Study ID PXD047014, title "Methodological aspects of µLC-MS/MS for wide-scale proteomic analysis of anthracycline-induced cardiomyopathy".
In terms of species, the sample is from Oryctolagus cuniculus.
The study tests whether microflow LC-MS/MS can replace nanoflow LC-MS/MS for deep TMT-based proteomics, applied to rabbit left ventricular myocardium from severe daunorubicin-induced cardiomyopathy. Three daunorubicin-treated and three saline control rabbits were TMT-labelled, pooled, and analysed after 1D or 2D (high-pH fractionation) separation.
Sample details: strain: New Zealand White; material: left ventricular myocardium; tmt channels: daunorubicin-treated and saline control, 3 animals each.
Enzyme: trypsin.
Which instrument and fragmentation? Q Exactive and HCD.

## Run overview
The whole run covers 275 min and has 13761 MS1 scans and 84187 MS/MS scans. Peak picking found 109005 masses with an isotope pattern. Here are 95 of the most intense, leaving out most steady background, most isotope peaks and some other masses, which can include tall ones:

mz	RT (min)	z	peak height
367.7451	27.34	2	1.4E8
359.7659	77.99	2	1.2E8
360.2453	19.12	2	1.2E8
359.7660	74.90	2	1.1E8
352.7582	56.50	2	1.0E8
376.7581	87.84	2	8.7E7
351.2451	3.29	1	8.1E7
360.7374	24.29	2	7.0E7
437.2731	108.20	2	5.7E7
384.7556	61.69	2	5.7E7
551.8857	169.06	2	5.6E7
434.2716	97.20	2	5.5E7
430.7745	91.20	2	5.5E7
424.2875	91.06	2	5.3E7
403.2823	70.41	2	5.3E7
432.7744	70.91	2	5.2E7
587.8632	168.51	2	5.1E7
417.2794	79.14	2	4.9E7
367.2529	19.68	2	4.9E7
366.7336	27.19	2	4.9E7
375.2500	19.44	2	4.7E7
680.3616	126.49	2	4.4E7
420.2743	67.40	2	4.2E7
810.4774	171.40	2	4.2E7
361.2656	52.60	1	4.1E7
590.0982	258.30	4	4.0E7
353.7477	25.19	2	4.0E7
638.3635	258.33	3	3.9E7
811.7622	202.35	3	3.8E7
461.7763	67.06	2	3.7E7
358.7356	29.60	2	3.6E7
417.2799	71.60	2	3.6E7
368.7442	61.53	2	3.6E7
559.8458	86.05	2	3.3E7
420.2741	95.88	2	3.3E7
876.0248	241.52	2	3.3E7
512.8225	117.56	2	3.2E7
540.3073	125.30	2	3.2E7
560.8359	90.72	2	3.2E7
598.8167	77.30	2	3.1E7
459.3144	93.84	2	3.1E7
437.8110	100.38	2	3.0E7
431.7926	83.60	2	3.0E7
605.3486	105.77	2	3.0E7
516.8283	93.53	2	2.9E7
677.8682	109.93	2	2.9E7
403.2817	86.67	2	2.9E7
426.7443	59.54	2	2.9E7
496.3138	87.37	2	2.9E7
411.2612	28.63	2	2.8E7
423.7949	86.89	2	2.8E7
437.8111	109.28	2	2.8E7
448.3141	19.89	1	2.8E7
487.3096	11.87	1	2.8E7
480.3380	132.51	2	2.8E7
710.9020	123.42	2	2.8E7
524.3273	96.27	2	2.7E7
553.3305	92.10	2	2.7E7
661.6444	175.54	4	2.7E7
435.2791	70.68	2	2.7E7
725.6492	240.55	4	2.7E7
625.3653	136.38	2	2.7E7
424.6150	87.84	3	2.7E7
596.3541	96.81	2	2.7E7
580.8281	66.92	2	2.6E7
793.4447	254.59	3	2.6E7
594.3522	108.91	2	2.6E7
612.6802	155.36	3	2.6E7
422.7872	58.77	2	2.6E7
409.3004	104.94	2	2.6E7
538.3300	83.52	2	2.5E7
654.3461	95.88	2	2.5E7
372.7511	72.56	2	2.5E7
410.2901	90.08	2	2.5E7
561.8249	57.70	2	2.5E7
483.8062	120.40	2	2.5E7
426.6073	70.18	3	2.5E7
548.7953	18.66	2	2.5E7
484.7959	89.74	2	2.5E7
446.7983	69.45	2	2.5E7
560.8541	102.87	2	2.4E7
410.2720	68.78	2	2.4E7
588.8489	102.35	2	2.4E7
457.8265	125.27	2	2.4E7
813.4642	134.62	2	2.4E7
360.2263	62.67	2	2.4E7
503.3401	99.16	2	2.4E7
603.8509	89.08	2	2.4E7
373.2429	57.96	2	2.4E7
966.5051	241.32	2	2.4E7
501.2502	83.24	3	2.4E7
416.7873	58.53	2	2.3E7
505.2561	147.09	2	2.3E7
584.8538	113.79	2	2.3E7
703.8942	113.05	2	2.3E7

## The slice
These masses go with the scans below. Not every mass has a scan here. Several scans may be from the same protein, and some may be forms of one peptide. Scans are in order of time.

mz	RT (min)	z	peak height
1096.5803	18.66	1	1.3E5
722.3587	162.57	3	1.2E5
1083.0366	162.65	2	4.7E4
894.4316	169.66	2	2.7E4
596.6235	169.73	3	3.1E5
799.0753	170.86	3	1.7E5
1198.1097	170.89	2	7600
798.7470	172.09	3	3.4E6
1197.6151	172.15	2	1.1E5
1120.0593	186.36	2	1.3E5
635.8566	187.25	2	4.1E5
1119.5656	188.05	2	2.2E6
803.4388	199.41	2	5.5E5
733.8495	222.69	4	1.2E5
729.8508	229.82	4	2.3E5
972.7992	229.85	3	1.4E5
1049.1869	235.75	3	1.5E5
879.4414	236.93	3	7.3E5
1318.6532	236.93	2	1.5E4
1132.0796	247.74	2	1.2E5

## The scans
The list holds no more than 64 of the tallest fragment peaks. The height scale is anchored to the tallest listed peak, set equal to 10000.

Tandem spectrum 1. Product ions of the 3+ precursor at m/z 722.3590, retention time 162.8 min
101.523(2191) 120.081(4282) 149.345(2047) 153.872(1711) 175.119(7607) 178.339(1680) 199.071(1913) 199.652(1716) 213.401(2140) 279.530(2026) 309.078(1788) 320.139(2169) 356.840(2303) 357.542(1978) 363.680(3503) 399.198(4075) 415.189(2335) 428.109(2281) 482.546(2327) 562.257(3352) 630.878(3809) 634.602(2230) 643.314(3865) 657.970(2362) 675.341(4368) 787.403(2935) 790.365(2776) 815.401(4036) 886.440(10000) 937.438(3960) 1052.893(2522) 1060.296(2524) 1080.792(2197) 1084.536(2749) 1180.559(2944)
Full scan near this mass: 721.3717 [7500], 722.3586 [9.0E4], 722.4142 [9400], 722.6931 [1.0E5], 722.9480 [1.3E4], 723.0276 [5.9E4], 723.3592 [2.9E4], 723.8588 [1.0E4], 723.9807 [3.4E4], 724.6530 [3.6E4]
Labelled peaks: 175.119 -> y(1) +R; 562.257 -> y(5); 675.341 -> y(6) +I; 790.365 -> y(7) +D; 937.438 -> y(8) +F; 1180.559 -> y(11) +GSV; 643.314 -> b(7); 815.401 -> b(9) +TA; 886.440 -> b(10) +A; 363.680 -> b(8)-H2O^2; 399.198 -> b(9)-H2O^2; 787.403 -> a(9); 120.081 -> immonium F
Suggested sequence: RGTGGVDTAAVGSVFDISNADR - 90%

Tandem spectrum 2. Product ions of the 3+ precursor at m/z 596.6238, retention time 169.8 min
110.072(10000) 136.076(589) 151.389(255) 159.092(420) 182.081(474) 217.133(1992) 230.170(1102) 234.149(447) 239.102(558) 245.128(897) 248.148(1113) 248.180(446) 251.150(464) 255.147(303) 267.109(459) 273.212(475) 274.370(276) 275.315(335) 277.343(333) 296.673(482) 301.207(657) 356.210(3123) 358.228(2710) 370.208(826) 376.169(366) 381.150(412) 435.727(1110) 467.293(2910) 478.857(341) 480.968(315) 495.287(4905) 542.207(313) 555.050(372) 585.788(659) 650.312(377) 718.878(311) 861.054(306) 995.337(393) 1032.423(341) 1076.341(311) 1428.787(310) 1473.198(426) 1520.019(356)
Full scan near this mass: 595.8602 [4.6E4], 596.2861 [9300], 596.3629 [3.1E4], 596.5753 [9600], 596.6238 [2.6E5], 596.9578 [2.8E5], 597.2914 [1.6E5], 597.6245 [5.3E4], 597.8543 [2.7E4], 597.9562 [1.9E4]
Labelled peaks: 182.081 -> y(1) +Y; 239.102 -> y(2) +G; 245.128 -> y(4)^2 +HL; 301.207 -> b(1) +[TMT6plex]-A; 358.228 -> b(2) +G; 495.287 -> b(3) +H; 248.148 -> b(3)^2; 296.673 -> b(4)^2 +P; 370.208 -> b(5)^2 +F; 435.727 -> b(6)^2 +M; 585.788 -> b(8)^2 +WN; 650.312 -> b(9)^2 +E; 1032.423 -> y(8)-NH3; 273.212 -> a(1); 467.293 -> a(3); 251.150 -> int(HL); 267.109 -> int(EH); 376.169 -> int(PFM); 381.150 -> int(NEH); 110.072 -> immonium H; 136.076 -> immonium Y; 159.092 -> immonium W; 230.170 -> cleaved tag
Suggested sequence: [TMT6plex]-AGHPFMWNEHLGY - 99%

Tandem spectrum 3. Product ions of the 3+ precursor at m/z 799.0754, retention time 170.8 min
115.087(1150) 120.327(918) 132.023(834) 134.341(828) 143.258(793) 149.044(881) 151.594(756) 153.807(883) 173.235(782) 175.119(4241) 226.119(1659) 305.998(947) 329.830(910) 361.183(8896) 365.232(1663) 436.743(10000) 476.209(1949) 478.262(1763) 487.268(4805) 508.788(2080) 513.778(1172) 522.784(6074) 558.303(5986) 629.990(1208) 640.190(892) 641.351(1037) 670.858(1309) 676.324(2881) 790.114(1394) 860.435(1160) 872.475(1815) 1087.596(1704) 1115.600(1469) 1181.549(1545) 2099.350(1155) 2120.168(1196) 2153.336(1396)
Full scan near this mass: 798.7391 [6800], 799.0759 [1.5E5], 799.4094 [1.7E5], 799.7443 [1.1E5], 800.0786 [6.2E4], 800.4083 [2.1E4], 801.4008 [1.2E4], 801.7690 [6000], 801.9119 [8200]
Labelled peaks: 175.119 -> y(1) +R; 361.183 -> y(3) +AD; 476.209 -> y(4) +N[Deamidated]; 676.324 -> y(6) +IS; 1181.549 -> y(11); 872.475 -> b(7); 436.743 -> b(7)^2; 487.268 -> b(8)^2 +T; 522.784 -> b(9)^2 +A; 1115.600 -> b(10) +A; 558.303 -> b(10)^2; 641.351 -> b(5)-NH3; 478.262 -> b(8)-H2O^2; 513.778 -> b(9)-H2O^2; 670.858 -> b(13)-H2O^2
Suggested sequence: [TMT6plex]-RGTGGVDTAAVGSVFDISN[Deamidated]ADR - 90%

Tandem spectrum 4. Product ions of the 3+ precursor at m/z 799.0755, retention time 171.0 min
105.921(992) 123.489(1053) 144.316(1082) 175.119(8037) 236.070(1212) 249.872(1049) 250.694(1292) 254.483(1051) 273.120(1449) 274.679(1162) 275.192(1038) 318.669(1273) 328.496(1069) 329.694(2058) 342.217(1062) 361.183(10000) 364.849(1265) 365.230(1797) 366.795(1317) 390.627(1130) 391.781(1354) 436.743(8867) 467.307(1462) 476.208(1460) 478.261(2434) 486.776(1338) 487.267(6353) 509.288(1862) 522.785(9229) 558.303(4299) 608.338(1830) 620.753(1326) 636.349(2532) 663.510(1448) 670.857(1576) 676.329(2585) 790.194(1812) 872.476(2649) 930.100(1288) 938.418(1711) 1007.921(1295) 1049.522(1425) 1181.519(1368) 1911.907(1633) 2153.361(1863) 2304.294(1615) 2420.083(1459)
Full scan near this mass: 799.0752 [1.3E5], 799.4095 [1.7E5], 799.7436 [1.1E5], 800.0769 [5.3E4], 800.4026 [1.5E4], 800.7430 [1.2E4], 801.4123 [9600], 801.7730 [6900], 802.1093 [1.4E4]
Same precursor as scan 3 and at about the same time. The peaks in common include that scan's b(7)^2, b(8)^2, b(9)^2, b(10)^2, y(1), y(3), y(4) and y(6).
Labelled peaks: 175.119 -> y(1) +R; 361.183 -> y(3) +AD; 476.208 -> y(4) +N[Deamidated]; 676.329 -> y(6) +IS; 938.418 -> y(8) +FD; 329.694 -> b(5)^2; 872.476 -> b(7) +VD; 436.743 -> b(7)^2; 487.267 -> b(8)^2 +T; 522.785 -> b(9)^2 +A; 558.303 -> b(10)^2 +A; 636.349 -> b(12)^2 +VG; 273.120 -> y(2)-NH3; 478.261 -> b(8)-H2O^2; 670.857 -> b(13)-H2O^2
Suggested sequence: [TMT6plex]-RGTGGVDTAAVGSVFDISN[Deamidated]ADR - 99%

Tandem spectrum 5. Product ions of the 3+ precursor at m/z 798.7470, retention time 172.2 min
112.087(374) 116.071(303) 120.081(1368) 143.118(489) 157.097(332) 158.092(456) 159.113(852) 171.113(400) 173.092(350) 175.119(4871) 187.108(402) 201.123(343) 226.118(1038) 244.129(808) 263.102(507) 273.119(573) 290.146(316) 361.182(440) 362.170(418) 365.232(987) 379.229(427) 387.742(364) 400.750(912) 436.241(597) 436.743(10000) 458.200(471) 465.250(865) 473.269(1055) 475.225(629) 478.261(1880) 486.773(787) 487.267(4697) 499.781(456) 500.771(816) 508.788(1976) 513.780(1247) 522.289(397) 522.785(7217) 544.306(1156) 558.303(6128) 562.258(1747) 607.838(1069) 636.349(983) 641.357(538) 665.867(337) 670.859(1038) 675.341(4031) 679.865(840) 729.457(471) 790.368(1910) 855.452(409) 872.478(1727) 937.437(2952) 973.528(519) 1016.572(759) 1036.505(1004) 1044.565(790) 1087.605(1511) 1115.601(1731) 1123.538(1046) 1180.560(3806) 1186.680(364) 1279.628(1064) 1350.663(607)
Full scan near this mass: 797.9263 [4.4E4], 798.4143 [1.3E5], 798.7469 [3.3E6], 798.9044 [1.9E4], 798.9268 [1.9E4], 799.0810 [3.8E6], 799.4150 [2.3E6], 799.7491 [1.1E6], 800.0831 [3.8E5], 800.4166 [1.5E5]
Compared with scan 1, the neutral mass is about 229.16 Da heavier. The peaks in common include that scan's y(1), y(5), y(6), y(7), y(8) and y(11). Shifted by that mass: that scan's b(7) to 872.478, b(9) to 1044.565, b(10) to 1115.601.
Labelled peaks: 175.119 -> y(1) +R; 290.146 -> y(2) +D; 361.182 -> y(3) +A; 475.225 -> y(4) +N; 562.258 -> y(5) +S; 675.341 -> y(6) +I; 790.368 -> y(7) +D; 937.437 -> y(8) +F; 1036.505 -> y(9) +V; 1123.538 -> y(10) +S; 1180.560 -> y(11) +G; 1279.628 -> y(12) +V; 1350.663 -> y(13) +A; 379.229 -> b(6)^2; 872.478 -> b(7) +D; 436.743 -> b(7)^2; 973.528 -> b(8) +T; 487.267 -> b(8)^2; 1044.565 -> b(9) +A; 522.785 -> b(9)^2; 1115.601 -> b(10) +A; 558.303 -> b(10)^2; 607.838 -> b(11)^2 +V; 636.349 -> b(12)^2 +G; 679.865 -> b(13)^2 +S; 158.092 -> y(1)-NH3; 273.119 -> y(2)-NH3; 458.200 -> y(4)-NH3; 641.357 -> b(5)-NH3; 855.452 -> b(7)-NH3; 478.261 -> b(8)-H2O^2; 513.780 -> b(9)-H2O^2; 670.859 -> b(13)-H2O^2; 1016.572 -> a(9); 1087.605 -> a(10); 143.118 -> int(AV-CO); 157.097 -> int(GV); 159.113 -> int(SV-CO); 171.113 -> int(AV); 173.092 -> int(TA); 187.108 -> int(SV); 201.123 -> int(IS); 226.118 -> int(TAA-H2O); 244.129 -> int(TAA); 263.102 -> int(FD); 362.170 -> int(VFD); 112.087 -> immonium R-NH3; 120.081 -> immonium F
Suggested sequence: [TMT6plex]-RGTGGVDTAAVGSVFDISNADR - 99%

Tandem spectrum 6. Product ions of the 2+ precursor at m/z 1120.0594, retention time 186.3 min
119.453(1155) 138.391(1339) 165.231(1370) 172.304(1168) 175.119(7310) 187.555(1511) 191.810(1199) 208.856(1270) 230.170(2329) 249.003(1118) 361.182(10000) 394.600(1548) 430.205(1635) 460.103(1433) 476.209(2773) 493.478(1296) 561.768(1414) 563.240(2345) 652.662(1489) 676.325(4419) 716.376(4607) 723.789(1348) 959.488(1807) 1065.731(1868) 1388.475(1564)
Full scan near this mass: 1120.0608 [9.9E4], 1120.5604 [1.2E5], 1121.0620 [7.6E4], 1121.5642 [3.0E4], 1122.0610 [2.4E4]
Relative to scan 3, the neutral mass is about 156.10 Da lighter. Shared peaks include scan 3's y(1), y(3), y(4) and y(6). Shifted by that mass: that scan's b(7) to 716.376 (b(6) here).
Labelled peaks: 175.119 -> y(1) +R; 361.182 -> y(3) +AD; 476.209 -> y(4) +N[Deamidated]; 563.240 -> y(5) +S; 676.325 -> y(6) +I; 716.376 -> b(6); 230.170 -> cleaved tag
Suggested sequence: [TMT6plex]-GTGGVDTAAVGSVFDISN[Deamidated]ADR - 90%

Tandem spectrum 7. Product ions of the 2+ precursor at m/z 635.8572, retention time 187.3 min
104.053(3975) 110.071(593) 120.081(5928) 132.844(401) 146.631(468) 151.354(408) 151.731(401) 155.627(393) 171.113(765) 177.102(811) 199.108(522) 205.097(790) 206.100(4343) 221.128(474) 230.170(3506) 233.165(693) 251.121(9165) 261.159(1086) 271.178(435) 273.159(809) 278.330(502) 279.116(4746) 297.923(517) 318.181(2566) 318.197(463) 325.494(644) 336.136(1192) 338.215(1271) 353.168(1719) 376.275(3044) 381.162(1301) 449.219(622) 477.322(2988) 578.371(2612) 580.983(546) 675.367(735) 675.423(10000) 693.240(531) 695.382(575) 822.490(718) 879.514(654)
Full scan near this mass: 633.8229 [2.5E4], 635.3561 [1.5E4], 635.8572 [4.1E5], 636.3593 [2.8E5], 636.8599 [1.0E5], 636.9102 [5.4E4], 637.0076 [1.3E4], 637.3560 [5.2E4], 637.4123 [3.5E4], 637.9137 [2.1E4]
Labelled peaks: -
Suggested sequence: unknown

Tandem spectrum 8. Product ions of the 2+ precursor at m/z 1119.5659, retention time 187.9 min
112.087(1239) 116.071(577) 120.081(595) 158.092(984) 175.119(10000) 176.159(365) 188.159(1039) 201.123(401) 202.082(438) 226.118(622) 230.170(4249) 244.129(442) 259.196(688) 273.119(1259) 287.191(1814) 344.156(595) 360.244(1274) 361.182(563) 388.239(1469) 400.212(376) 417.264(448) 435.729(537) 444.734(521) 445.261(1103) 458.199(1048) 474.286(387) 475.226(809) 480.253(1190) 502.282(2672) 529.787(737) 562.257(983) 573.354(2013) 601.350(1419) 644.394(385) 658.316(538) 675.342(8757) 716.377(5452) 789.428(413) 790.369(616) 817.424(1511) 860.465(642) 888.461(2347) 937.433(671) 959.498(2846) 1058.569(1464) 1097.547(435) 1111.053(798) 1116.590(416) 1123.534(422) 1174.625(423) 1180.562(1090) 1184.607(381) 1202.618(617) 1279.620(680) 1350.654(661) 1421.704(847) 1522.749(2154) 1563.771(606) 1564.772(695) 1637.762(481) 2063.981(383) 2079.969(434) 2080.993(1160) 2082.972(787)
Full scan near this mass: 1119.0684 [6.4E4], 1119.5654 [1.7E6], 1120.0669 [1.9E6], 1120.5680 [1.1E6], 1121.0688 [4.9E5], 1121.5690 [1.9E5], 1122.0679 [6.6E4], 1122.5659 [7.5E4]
Against scan 6, the neutral mass is about 0.99 Da lighter. Shared peaks include that scan's b(6), y(1) and y(3). Shifted by that mass: that scan's y(4) to 475.226, y(5) to 562.257, y(6) to 675.342.
Labelled peaks: 175.119 -> y(1) +R; 361.182 -> y(3) +AD; 475.226 -> y(4) +N; 562.257 -> y(5) +S; 675.342 -> y(6) +I; 790.369 -> y(7) +D; 937.433 -> y(8) +F; 1123.534 -> y(10) +SV; 1180.562 -> y(11) +G; 1279.620 -> y(12) +V; 1350.654 -> y(13) +A; 1421.704 -> y(14) +A; 1522.749 -> y(15) +T; 1637.762 -> y(16) +D; 287.191 -> b(1) +[TMT6plex]-G; 388.239 -> b(2) +T; 445.261 -> b(3) +G; 502.282 -> b(4) +G; 601.350 -> b(5) +V; 716.377 -> b(6) +D; 817.424 -> b(7) +T; 888.461 -> b(8) +A; 959.498 -> b(9) +A; 1058.569 -> b(10) +V; 1202.618 -> b(12) +GS; 1563.771 -> b(15) +VFD; 158.092 -> y(1)-NH3; 273.119 -> y(2)-NH3; 344.156 -> y(3)-NH3; 458.199 -> y(4)-NH3; 658.316 -> y(6)-NH3; 1184.607 -> b(12)-H2O; 259.196 -> a(1); 360.244 -> a(2); 417.264 -> a(3); 474.286 -> a(4); 573.354 -> a(5); 789.428 -> a(7); 860.465 -> a(8); 1174.625 -> a(12); 1111.053 -> prec-NH3^2; 201.123 -> int(IS); 202.082 -> int(SN); 226.118 -> int(TAA-H2O); 244.129 -> int(TAA); 112.087 -> immonium R-NH3; 120.081 -> immonium F; 230.170 -> cleaved tag; 1564.772 -> b(15) iso1
Suggested sequence: [TMT6plex]-GTGGVDTAAVGSVFDISNADR - 99%

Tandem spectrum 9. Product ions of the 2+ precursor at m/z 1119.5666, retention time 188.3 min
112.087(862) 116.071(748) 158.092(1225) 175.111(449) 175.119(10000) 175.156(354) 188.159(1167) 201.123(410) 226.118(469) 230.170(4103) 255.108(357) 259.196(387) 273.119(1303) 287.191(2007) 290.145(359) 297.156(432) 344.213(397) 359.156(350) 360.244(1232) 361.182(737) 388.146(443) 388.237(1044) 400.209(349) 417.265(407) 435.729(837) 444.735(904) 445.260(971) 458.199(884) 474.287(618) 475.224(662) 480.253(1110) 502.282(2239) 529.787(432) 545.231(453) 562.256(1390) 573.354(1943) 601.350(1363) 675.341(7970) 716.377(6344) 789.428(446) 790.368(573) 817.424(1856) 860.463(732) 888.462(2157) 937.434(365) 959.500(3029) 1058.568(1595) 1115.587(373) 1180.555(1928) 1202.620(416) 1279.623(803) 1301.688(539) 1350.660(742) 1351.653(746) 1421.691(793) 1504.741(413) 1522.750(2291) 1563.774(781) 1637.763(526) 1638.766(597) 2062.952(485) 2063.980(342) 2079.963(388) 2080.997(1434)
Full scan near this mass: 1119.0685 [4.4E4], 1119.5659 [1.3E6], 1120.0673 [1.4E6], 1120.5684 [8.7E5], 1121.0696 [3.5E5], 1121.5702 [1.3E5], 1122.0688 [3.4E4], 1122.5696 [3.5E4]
Same precursor as scan 8 and at about the same time. The peaks in common include that scan's y(7), y(8), y(11), y(12), y(13), y(14), y(15) and y(16).
Labelled peaks: 175.119 -> y(1) +R; 290.145 -> y(2) +D; 361.182 -> y(3) +A; 475.224 -> y(4) +N; 562.256 -> y(5) +S; 675.341 -> y(6) +I; 790.368 -> y(7) +D; 937.434 -> y(8) +F; 1180.555 -> y(11) +GSV; 1279.623 -> y(12) +V; 1350.660 -> y(13) +A; 1421.691 -> y(14) +A; 1522.750 -> y(15) +T; 1637.763 -> y(16) +D; 287.191 -> b(1) +[TMT6plex]-G; 388.237 -> b(2) +T; 445.260 -> b(3) +G; 502.282 -> b(4) +G; 601.350 -> b(5) +V; 716.377 -> b(6) +D; 817.424 -> b(7) +T; 888.462 -> b(8) +A; 959.500 -> b(9) +A; 1058.568 -> b(10) +V; 1115.587 -> b(11) +G; 1202.620 -> b(12) +S; 1301.688 -> b(13) +V; 1563.774 -> b(15) +FD; 158.092 -> y(1)-NH3; 273.119 -> y(2)-NH3; 458.199 -> y(4)-NH3; 545.231 -> y(5)-NH3; 1504.741 -> y(15)-H2O; 259.196 -> a(1); 360.244 -> a(2); 417.265 -> a(3); 474.287 -> a(4); 573.354 -> a(5); 789.428 -> a(7); 860.463 -> a(8); 201.123 -> int(IS); 359.156 -> int(DTAA); 388.146 -> int(SNAD); 112.087 -> immonium R-NH3; 230.170 -> cleaved tag; 1351.653 -> y(13) iso1; 1638.766 -> y(16) iso1
Suggested sequence: [TMT6plex]-GTGGVDTAAVGSVFDISNADR - 99%

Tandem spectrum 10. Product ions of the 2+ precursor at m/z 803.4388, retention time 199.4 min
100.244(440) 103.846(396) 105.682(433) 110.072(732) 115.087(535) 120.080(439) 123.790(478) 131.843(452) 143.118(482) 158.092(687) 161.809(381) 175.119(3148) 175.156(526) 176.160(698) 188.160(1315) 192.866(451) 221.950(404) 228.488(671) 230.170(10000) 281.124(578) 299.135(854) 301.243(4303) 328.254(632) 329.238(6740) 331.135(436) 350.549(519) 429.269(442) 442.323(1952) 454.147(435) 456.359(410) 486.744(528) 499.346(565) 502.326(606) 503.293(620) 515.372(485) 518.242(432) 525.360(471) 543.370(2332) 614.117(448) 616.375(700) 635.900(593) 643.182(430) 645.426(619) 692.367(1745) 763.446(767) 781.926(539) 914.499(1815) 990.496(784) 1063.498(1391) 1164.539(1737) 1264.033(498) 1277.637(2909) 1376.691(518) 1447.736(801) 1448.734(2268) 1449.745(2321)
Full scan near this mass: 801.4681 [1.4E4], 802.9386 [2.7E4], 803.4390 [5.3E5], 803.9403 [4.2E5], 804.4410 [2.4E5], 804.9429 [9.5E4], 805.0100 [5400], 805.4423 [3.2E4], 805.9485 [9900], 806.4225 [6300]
Labelled peaks: 175.119 -> y(1) +R; 503.293 -> y(5); 616.375 -> y(6) +L; 914.499 -> y(9) +PSN; 1063.498 -> y(10) +C[Methylthio]; 1164.539 -> y(11) +T; 1277.637 -> y(12) +L; 329.238 -> b(1) +[TMT6plex]-V; 442.323 -> b(2) +L; 543.370 -> b(3) +T; 692.367 -> b(4) +C[Methylthio]; 990.496 -> b(7) +PSN; 158.092 -> y(1)-NH3; 525.360 -> b(3)-H2O; 301.243 -> a(1); 515.372 -> a(3); 281.124 -> int(PSN-H2O); 299.135 -> int(PSN); 230.170 -> cleaved tag
Suggested sequence: [TMT6plex]-VLTC[Methylthio]PSNLGTGLR - 99%

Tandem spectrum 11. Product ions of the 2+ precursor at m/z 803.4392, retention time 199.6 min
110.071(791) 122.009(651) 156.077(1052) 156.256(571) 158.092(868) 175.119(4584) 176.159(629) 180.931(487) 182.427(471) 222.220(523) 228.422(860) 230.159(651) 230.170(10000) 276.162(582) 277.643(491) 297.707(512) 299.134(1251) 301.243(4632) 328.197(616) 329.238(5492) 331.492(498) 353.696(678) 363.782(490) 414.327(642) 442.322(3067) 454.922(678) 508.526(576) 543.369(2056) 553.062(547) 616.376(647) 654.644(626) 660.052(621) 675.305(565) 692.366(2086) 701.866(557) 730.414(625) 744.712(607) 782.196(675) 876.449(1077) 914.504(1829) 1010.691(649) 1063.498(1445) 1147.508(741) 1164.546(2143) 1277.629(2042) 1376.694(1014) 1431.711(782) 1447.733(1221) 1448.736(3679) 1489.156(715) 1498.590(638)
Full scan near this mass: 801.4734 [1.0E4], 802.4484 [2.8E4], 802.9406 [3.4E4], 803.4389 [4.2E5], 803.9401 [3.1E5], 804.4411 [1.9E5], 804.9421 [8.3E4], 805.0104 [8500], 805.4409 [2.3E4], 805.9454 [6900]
Same precursor as scan 10 and at about the same time. Shared peaks include that scan's b(3), b(4), y(1), y(6), y(9), y(10), y(11) and y(12).
Labelled peaks: 175.119 -> y(1) +R; 616.376 -> y(6); 730.414 -> y(7) +N; 914.504 -> y(9) +PS; 1063.498 -> y(10) +C[Methylthio]; 1164.546 -> y(11) +T; 1277.629 -> y(12) +L; 329.238 -> b(1) +[TMT6plex]-V; 442.322 -> b(2) +L; 543.369 -> b(3) +T; 692.366 -> b(4) +C[Methylthio]; 876.449 -> b(6) +PS; 158.092 -> y(1)-NH3; 328.197 -> y(3)-NH3; 301.243 -> a(1); 414.327 -> a(2); 299.134 -> int(PSN); 230.170 -> cleaved tag
Suggested sequence: [TMT6plex]-VLTC[Methylthio]PSNLGTGLR - 99%

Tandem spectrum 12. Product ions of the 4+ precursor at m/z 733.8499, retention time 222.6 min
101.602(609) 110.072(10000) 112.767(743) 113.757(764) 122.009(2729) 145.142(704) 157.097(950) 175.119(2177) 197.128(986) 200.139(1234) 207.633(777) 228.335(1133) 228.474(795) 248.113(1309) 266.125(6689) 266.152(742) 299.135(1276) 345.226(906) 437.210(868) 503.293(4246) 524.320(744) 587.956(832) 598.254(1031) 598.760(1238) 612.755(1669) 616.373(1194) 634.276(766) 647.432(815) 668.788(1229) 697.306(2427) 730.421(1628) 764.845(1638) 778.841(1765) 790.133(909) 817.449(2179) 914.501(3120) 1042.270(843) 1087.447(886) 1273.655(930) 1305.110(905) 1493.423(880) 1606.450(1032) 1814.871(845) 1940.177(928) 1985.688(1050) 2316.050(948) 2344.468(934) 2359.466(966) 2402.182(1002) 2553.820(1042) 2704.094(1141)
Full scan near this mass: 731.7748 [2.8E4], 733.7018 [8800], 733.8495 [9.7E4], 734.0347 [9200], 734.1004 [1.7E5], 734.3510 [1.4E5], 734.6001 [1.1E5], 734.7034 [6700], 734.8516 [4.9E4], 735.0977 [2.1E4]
Labelled peaks: 175.119 -> y(1) +R; 345.226 -> y(3) +GL; 503.293 -> y(5) +GT; 616.373 -> y(6) +L; 730.421 -> y(7) +N; 817.449 -> y(8) +S; 914.501 -> y(9) +P; 266.125 -> b(3) +AGH; 668.788 -> b(11)^2; 697.306 -> b(12)^2 +G; 778.841 -> b(13)^2 +Y; 248.113 -> b(3)-H2O; 299.135 -> int(PSN); 110.072 -> immonium H
Suggested sequence: AGHPFM[Oxidation]WNEHLGYVLTC[Methylthio]PSNLGTGLR - 45% / AGHPFMW[Oxidation]NEHLGYVLTC[Methylthio]PSNLGTGLR - 20% / AGHP[Oxidation]FMWNEHLGYVLTC[Methylthio]PSNLGTGLR - 15% / AGHPFMWNEH[Oxidation]LGYVLTC[Methylthio]PSNLGTGLR - 10%

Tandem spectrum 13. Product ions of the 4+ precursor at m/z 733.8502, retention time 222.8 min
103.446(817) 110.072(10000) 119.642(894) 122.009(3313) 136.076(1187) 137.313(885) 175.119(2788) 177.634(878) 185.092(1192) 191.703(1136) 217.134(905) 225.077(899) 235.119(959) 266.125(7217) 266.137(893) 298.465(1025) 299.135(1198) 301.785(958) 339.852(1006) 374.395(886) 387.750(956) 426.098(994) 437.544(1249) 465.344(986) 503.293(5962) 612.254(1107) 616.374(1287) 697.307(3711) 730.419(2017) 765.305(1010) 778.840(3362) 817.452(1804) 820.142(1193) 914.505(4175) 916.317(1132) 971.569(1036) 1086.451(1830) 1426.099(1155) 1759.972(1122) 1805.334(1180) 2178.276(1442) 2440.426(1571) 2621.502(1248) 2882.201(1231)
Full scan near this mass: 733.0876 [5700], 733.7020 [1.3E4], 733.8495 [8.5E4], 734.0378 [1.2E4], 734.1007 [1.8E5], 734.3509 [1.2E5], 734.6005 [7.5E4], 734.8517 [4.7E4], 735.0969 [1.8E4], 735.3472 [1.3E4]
Compared with scan 11, this peptide measures about 1326.51 Da heavier. Recurring here: scan 11's y(1), y(6), y(7) and y(9).
Labelled peaks: 175.119 -> y(1) +R; 503.293 -> y(5); 616.374 -> y(6) +L; 730.419 -> y(7) +N; 817.452 -> y(8) +S; 914.505 -> y(9) +P; 266.125 -> b(3) +AGH; 1086.451 -> b(9); 612.254 -> b(10)^2 +H; 697.307 -> b(12)^2 +LG; 778.840 -> b(13)^2 +Y; 185.092 -> int(PS); 235.119 -> int(HP); 299.135 -> int(PSN); 110.072 -> immonium H; 136.076 -> immonium Y
Suggested sequence: AGHPFM[Oxidation]WNEHLGYVLTC[Methylthio]PSNLGTGLR - 50% / AGHPFMW[Oxidation]NEHLGYVLTC[Methylthio]PSNLGTGLR - 20% / AGHP[Oxidation]FMWNEHLGYVLTC[Methylthio]PSNLGTGLR - 15%

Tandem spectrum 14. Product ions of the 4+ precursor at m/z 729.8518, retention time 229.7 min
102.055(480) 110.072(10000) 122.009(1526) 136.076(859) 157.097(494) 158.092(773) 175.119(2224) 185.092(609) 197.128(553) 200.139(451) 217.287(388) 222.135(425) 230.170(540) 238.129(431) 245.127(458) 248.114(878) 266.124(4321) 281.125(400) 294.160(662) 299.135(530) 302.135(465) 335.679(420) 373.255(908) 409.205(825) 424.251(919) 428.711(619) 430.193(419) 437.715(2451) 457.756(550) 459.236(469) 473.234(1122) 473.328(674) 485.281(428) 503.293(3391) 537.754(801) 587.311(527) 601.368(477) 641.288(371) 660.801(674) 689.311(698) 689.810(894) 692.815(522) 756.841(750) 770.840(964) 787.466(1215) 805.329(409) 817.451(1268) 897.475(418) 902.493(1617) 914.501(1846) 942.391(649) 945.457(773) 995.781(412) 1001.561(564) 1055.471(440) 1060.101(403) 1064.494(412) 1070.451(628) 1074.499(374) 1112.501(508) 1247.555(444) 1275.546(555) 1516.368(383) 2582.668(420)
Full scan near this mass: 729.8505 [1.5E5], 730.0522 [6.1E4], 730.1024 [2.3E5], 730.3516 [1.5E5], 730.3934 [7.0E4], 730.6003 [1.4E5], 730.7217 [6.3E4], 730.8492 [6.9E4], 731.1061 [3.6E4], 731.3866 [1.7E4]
Relative to scan 10, the neutral mass is about 1310.52 Da heavier. Shared peaks include scan 10's y(1), y(5) and y(9).
Labelled peaks: 175.119 -> y(1) +R; 503.293 -> y(5); 817.451 -> y(8) +SNL; 914.501 -> y(9) +P; 457.756 -> y(9)^2; 266.124 -> b(3) +AGH; 641.288 -> b(6) +PFM; 1070.451 -> b(9) +WNE; 660.801 -> b(11)^2 +HL; 689.311 -> b(12)^2 +G; 770.840 -> b(13)^2 +Y; 158.092 -> y(1)-NH3; 485.281 -> y(5)-H2O; 897.475 -> y(9)-NH3; 248.114 -> b(3)-H2O; 238.129 -> a(3); 157.097 -> int(PS-CO); 185.092 -> int(PS); 245.127 -> int(PF); 281.125 -> int(PSN-H2O); 299.135 -> int(PSN); 805.329 -> int(PFMWNE); 102.055 -> immonium E; 110.072 -> immonium H; 136.076 -> immonium Y; 689.810 -> b(12)^2 iso1
Suggested sequence: AGHPFMWNEHLGYVLTC[Methylthio]PSNLGTGLR - 90%

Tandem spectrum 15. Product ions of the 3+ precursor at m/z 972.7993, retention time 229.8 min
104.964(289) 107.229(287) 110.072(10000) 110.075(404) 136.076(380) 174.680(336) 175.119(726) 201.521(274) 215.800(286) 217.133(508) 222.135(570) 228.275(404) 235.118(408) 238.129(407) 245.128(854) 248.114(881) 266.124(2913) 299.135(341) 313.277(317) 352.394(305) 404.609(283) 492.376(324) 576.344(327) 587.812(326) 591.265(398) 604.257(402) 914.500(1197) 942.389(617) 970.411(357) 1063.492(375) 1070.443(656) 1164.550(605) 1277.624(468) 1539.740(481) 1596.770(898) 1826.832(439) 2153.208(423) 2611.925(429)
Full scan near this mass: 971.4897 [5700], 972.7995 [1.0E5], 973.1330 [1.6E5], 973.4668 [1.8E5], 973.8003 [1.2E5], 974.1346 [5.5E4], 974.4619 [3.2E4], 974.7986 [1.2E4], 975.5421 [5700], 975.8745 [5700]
Same neutral mass as scan 14, at another charge and at about the same time. Recurring here: scan 14's b(3), b(9), y(1) and y(9).
Labelled peaks: 175.119 -> y(1) +R; 914.500 -> y(9); 1063.492 -> y(10) +C[Methylthio]; 1164.550 -> y(11) +T; 1277.624 -> y(12) +L; 1539.740 -> y(14) +YV; 1596.770 -> y(15) +G; 266.124 -> b(3) +AGH; 1070.443 -> b(9); 604.257 -> b(10)^2 +H; 248.114 -> b(3)-H2O; 238.129 -> a(3); 217.133 -> int(PF-CO); 235.118 -> int(HP); 245.128 -> int(PF); 299.135 -> int(PSN); 110.072 -> immonium H; 136.076 -> immonium Y
Suggested sequence: AGHPFMWNEHLGYVLTC[Methylthio]PSNLGTGLR - 90%

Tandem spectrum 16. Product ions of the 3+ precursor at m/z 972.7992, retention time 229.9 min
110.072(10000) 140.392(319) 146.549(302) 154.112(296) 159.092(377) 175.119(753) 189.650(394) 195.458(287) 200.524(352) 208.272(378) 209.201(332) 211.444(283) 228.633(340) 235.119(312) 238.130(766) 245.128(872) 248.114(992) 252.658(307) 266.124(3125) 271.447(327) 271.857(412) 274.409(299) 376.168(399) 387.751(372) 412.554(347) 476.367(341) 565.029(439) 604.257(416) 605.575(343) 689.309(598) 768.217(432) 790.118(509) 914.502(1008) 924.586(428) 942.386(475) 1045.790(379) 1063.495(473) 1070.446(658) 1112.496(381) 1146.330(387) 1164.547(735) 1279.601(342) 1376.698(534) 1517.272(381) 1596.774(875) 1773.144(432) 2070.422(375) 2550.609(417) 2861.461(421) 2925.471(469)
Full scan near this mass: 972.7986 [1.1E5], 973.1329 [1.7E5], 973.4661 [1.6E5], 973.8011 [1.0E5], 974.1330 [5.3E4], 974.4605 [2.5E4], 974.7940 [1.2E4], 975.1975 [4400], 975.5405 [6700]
Same precursor as scan 15 and at about the same time. The peaks in common include scan 15's b(3), b(9), b(10)^2, y(1), y(9), y(10), y(11) and y(15).
Labelled peaks: 175.119 -> y(1) +R; 914.502 -> y(9); 1063.495 -> y(10) +C[Methylthio]; 1164.547 -> y(11) +T; 1376.698 -> y(13) +VL; 1596.774 -> y(15) +GY; 266.124 -> b(3) +AGH; 1070.446 -> b(9); 604.257 -> b(10)^2 +H; 689.309 -> b(12)^2 +LG; 248.114 -> b(3)-H2O; 238.130 -> a(3); 235.119 -> int(HP); 245.128 -> int(PF); 376.168 -> int(PFM); 110.072 -> immonium H; 159.092 -> immonium W
Suggested sequence: AGHPFMWNEHLGYVLTC[Methylthio]PSNLGTGLR - 90%

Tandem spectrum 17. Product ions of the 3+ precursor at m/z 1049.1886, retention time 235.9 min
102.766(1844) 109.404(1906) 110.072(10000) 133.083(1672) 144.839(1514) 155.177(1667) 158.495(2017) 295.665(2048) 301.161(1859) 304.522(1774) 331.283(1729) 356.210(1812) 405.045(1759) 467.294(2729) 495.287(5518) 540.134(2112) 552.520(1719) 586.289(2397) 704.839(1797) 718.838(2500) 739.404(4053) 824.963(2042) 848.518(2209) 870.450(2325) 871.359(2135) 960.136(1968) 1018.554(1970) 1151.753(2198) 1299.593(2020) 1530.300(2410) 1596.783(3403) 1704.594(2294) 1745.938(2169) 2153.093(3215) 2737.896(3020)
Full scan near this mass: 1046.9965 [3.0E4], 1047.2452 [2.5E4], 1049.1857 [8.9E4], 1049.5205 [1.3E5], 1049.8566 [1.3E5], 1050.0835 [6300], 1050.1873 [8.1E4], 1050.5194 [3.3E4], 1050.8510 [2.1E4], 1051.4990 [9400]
Relative to scan 14, the neutral mass is about 229.17 Da heavier. Moved by the same mass: scan 14's b(3) to 495.287, b(6) to 870.450, b(9) to 1299.593.
Labelled peaks: 1596.783 -> y(15); 495.287 -> b(3) +[TMT6plex]-AGH; 739.404 -> b(5) +PF; 870.450 -> b(6) +M; 1299.593 -> b(9) +WNE; 718.838 -> b(10)^2 +H; 467.294 -> a(3); 110.072 -> immonium H
Suggested sequence: [TMT6plex]-AGHPFMWNEHLGYVLTC[Methylthio]PSNLGTGLR - 60%

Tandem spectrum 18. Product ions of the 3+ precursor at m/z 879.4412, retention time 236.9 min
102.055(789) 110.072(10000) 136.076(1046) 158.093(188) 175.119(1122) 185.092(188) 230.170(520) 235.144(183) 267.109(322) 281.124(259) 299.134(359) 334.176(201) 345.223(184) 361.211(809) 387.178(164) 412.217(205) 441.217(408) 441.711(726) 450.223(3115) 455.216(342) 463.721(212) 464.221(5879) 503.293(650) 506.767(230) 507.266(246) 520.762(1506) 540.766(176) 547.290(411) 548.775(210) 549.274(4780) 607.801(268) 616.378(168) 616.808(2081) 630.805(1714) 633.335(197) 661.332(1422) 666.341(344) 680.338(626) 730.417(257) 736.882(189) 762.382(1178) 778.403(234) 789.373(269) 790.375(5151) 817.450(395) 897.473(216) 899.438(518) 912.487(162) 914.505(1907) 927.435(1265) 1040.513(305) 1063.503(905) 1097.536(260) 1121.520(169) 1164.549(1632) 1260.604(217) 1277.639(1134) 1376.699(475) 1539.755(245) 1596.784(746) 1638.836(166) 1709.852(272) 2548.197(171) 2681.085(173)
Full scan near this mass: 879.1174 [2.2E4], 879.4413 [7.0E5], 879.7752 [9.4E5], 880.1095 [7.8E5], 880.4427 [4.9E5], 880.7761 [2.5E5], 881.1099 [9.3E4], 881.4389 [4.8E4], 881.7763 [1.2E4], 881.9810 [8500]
Against scan 16, this peptide measures about 280.07 Da lighter. Shared peaks include scan 16's y(1), y(9), y(10), y(11), y(13) and y(15). Moved by the same mass, divided by the ion's charge: scan 16's b(9) to 790.375 (b(4) here), b(10)^2 to 464.221 (b(5)^2 here), b(12)^2 to 549.274 (b(7)^2 here).
Labelled peaks: 175.119 -> y(1) +R; 345.223 -> y(3) +GL; 503.293 -> y(5) +GT; 616.378 -> y(6) +L; 730.417 -> y(7) +N; 817.450 -> y(8) +S; 914.505 -> y(9) +P; 1063.503 -> y(10) +C[Methylthio]; 1164.549 -> y(11) +T; 1277.639 -> y(12) +L; 1376.699 -> y(13) +V; 1539.755 -> y(14) +Y; 1596.784 -> y(15) +G; 361.211 -> b(1) +[TMT6plex]-M; 547.290 -> b(2) +W; 661.332 -> b(3) +N; 790.375 -> b(4) +E; 927.435 -> b(5) +H; 464.221 -> b(5)^2; 1040.513 -> b(6) +L; 520.762 -> b(6)^2; 1097.536 -> b(7) +G; 549.274 -> b(7)^2; 1260.604 -> b(8) +Y; 630.805 -> b(8)^2; 680.338 -> b(9)^2 +V; 736.882 -> b(10)^2 +L; 158.093 -> y(1)-NH3; 897.473 -> y(9)-NH3; 455.216 -> b(5)-H2O^2; 540.766 -> b(7)-NH3^2; 778.403 -> b(11)-H2O^2; 633.335 -> a(3); 762.382 -> a(4); 899.438 -> a(5); 185.092 -> int(PS); 267.109 -> int(EH); 281.124 -> int(PSN-H2O); 299.134 -> int(PSN); 334.176 -> int(LGY); 412.217 -> int(PSNL); 102.055 -> immonium E; 110.072 -> immonium H; 136.076 -> immonium Y; 230.170 -> cleaved tag
Suggested sequence: [TMT6plex]-MWNEHLGYVLTC[Methylthio]PSNLGTGLR - 99%

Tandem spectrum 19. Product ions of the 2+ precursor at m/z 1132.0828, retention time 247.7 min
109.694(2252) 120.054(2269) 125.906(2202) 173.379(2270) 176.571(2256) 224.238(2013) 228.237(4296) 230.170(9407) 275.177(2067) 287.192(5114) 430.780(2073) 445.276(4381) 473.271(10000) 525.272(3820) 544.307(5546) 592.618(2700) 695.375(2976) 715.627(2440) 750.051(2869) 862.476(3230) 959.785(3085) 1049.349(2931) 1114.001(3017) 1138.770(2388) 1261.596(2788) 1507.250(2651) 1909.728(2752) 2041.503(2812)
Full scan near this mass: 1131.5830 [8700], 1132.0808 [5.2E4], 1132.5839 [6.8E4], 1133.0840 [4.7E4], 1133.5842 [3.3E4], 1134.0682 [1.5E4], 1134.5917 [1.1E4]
Labelled peaks: 525.272 -> y(2) +C[Methylthio]K[TMT6plex]; 695.375 -> y(4) +GL; 1261.596 -> y(9); 287.192 -> b(1) +[TMT6plex]-G; 473.271 -> b(2) +W; 544.307 -> b(3) +A; 445.276 -> a(2); 230.170 -> cleaved tag
Suggested sequence: [TMT6plex]-GWAPTFIGYSMQGLC[Methylthio]K[TMT6plex] - 90%

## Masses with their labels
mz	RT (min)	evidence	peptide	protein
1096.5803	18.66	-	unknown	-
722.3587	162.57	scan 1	RGTGGVDTAAVGSVFDISNADR	CKM
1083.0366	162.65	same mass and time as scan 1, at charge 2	RGTGGVDTAAVGSVFDISNADR	CKM
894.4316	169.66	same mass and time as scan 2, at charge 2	[TMT6plex]-AGHPFMWNEHLGY	CKM
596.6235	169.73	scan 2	[TMT6plex]-AGHPFMWNEHLGY	CKM
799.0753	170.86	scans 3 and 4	[TMT6plex]-RGTGGVDTAAVGSVFDISN[Deamidated]ADR	CKM
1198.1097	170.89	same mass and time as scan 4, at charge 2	[TMT6plex]-RGTGGVDTAAVGSVFDISN[Deamidated]ADR	CKM
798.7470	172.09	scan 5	[TMT6plex]-RGTGGVDTAAVGSVFDISNADR	CKM
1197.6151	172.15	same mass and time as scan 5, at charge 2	[TMT6plex]-RGTGGVDTAAVGSVFDISNADR	CKM
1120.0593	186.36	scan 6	[TMT6plex]-GTGGVDTAAVGSVFDISN[Deamidated]ADR	CKM
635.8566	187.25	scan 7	unknown	-
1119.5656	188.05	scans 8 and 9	[TMT6plex]-GTGGVDTAAVGSVFDISNADR	CKM
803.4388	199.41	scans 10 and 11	[TMT6plex]-VLTC[Methylthio]PSNLGTGLR	CKM
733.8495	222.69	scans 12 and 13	AGHPFM[Oxidation]WNEHLGYVLTC[Methylthio]PSNLGTGLR (site uncertain)	CKM
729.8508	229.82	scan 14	AGHPFMWNEHLGYVLTC[Methylthio]PSNLGTGLR	CKM
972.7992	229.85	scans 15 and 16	AGHPFMWNEHLGYVLTC[Methylthio]PSNLGTGLR	CKM
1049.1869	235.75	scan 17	[TMT6plex]-AGHPFMWNEHLGYVLTC[Methylthio]PSNLGTGLR (uncertain)	CKM, if the peptide is right
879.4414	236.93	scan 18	[TMT6plex]-MWNEHLGYVLTC[Methylthio]PSNLGTGLR	CKM
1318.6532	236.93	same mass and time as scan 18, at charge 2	[TMT6plex]-MWNEHLGYVLTC[Methylthio]PSNLGTGLR	CKM
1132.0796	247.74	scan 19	[TMT6plex]-GWAPTFIGYSMQGLC[Methylthio]K[TMT6plex]	SLC25A3

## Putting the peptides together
- Scans 1, 2, 3, 4, 5, 6, 8, 9, 10, 11, 12, 13, 14, 15, 16 and 18: 6 peptides of Creatine kinase M-type (CKM, P00563). These scans cover residues 267-292 and 320-341 of its 381 residues. Scan 17 may belong here too.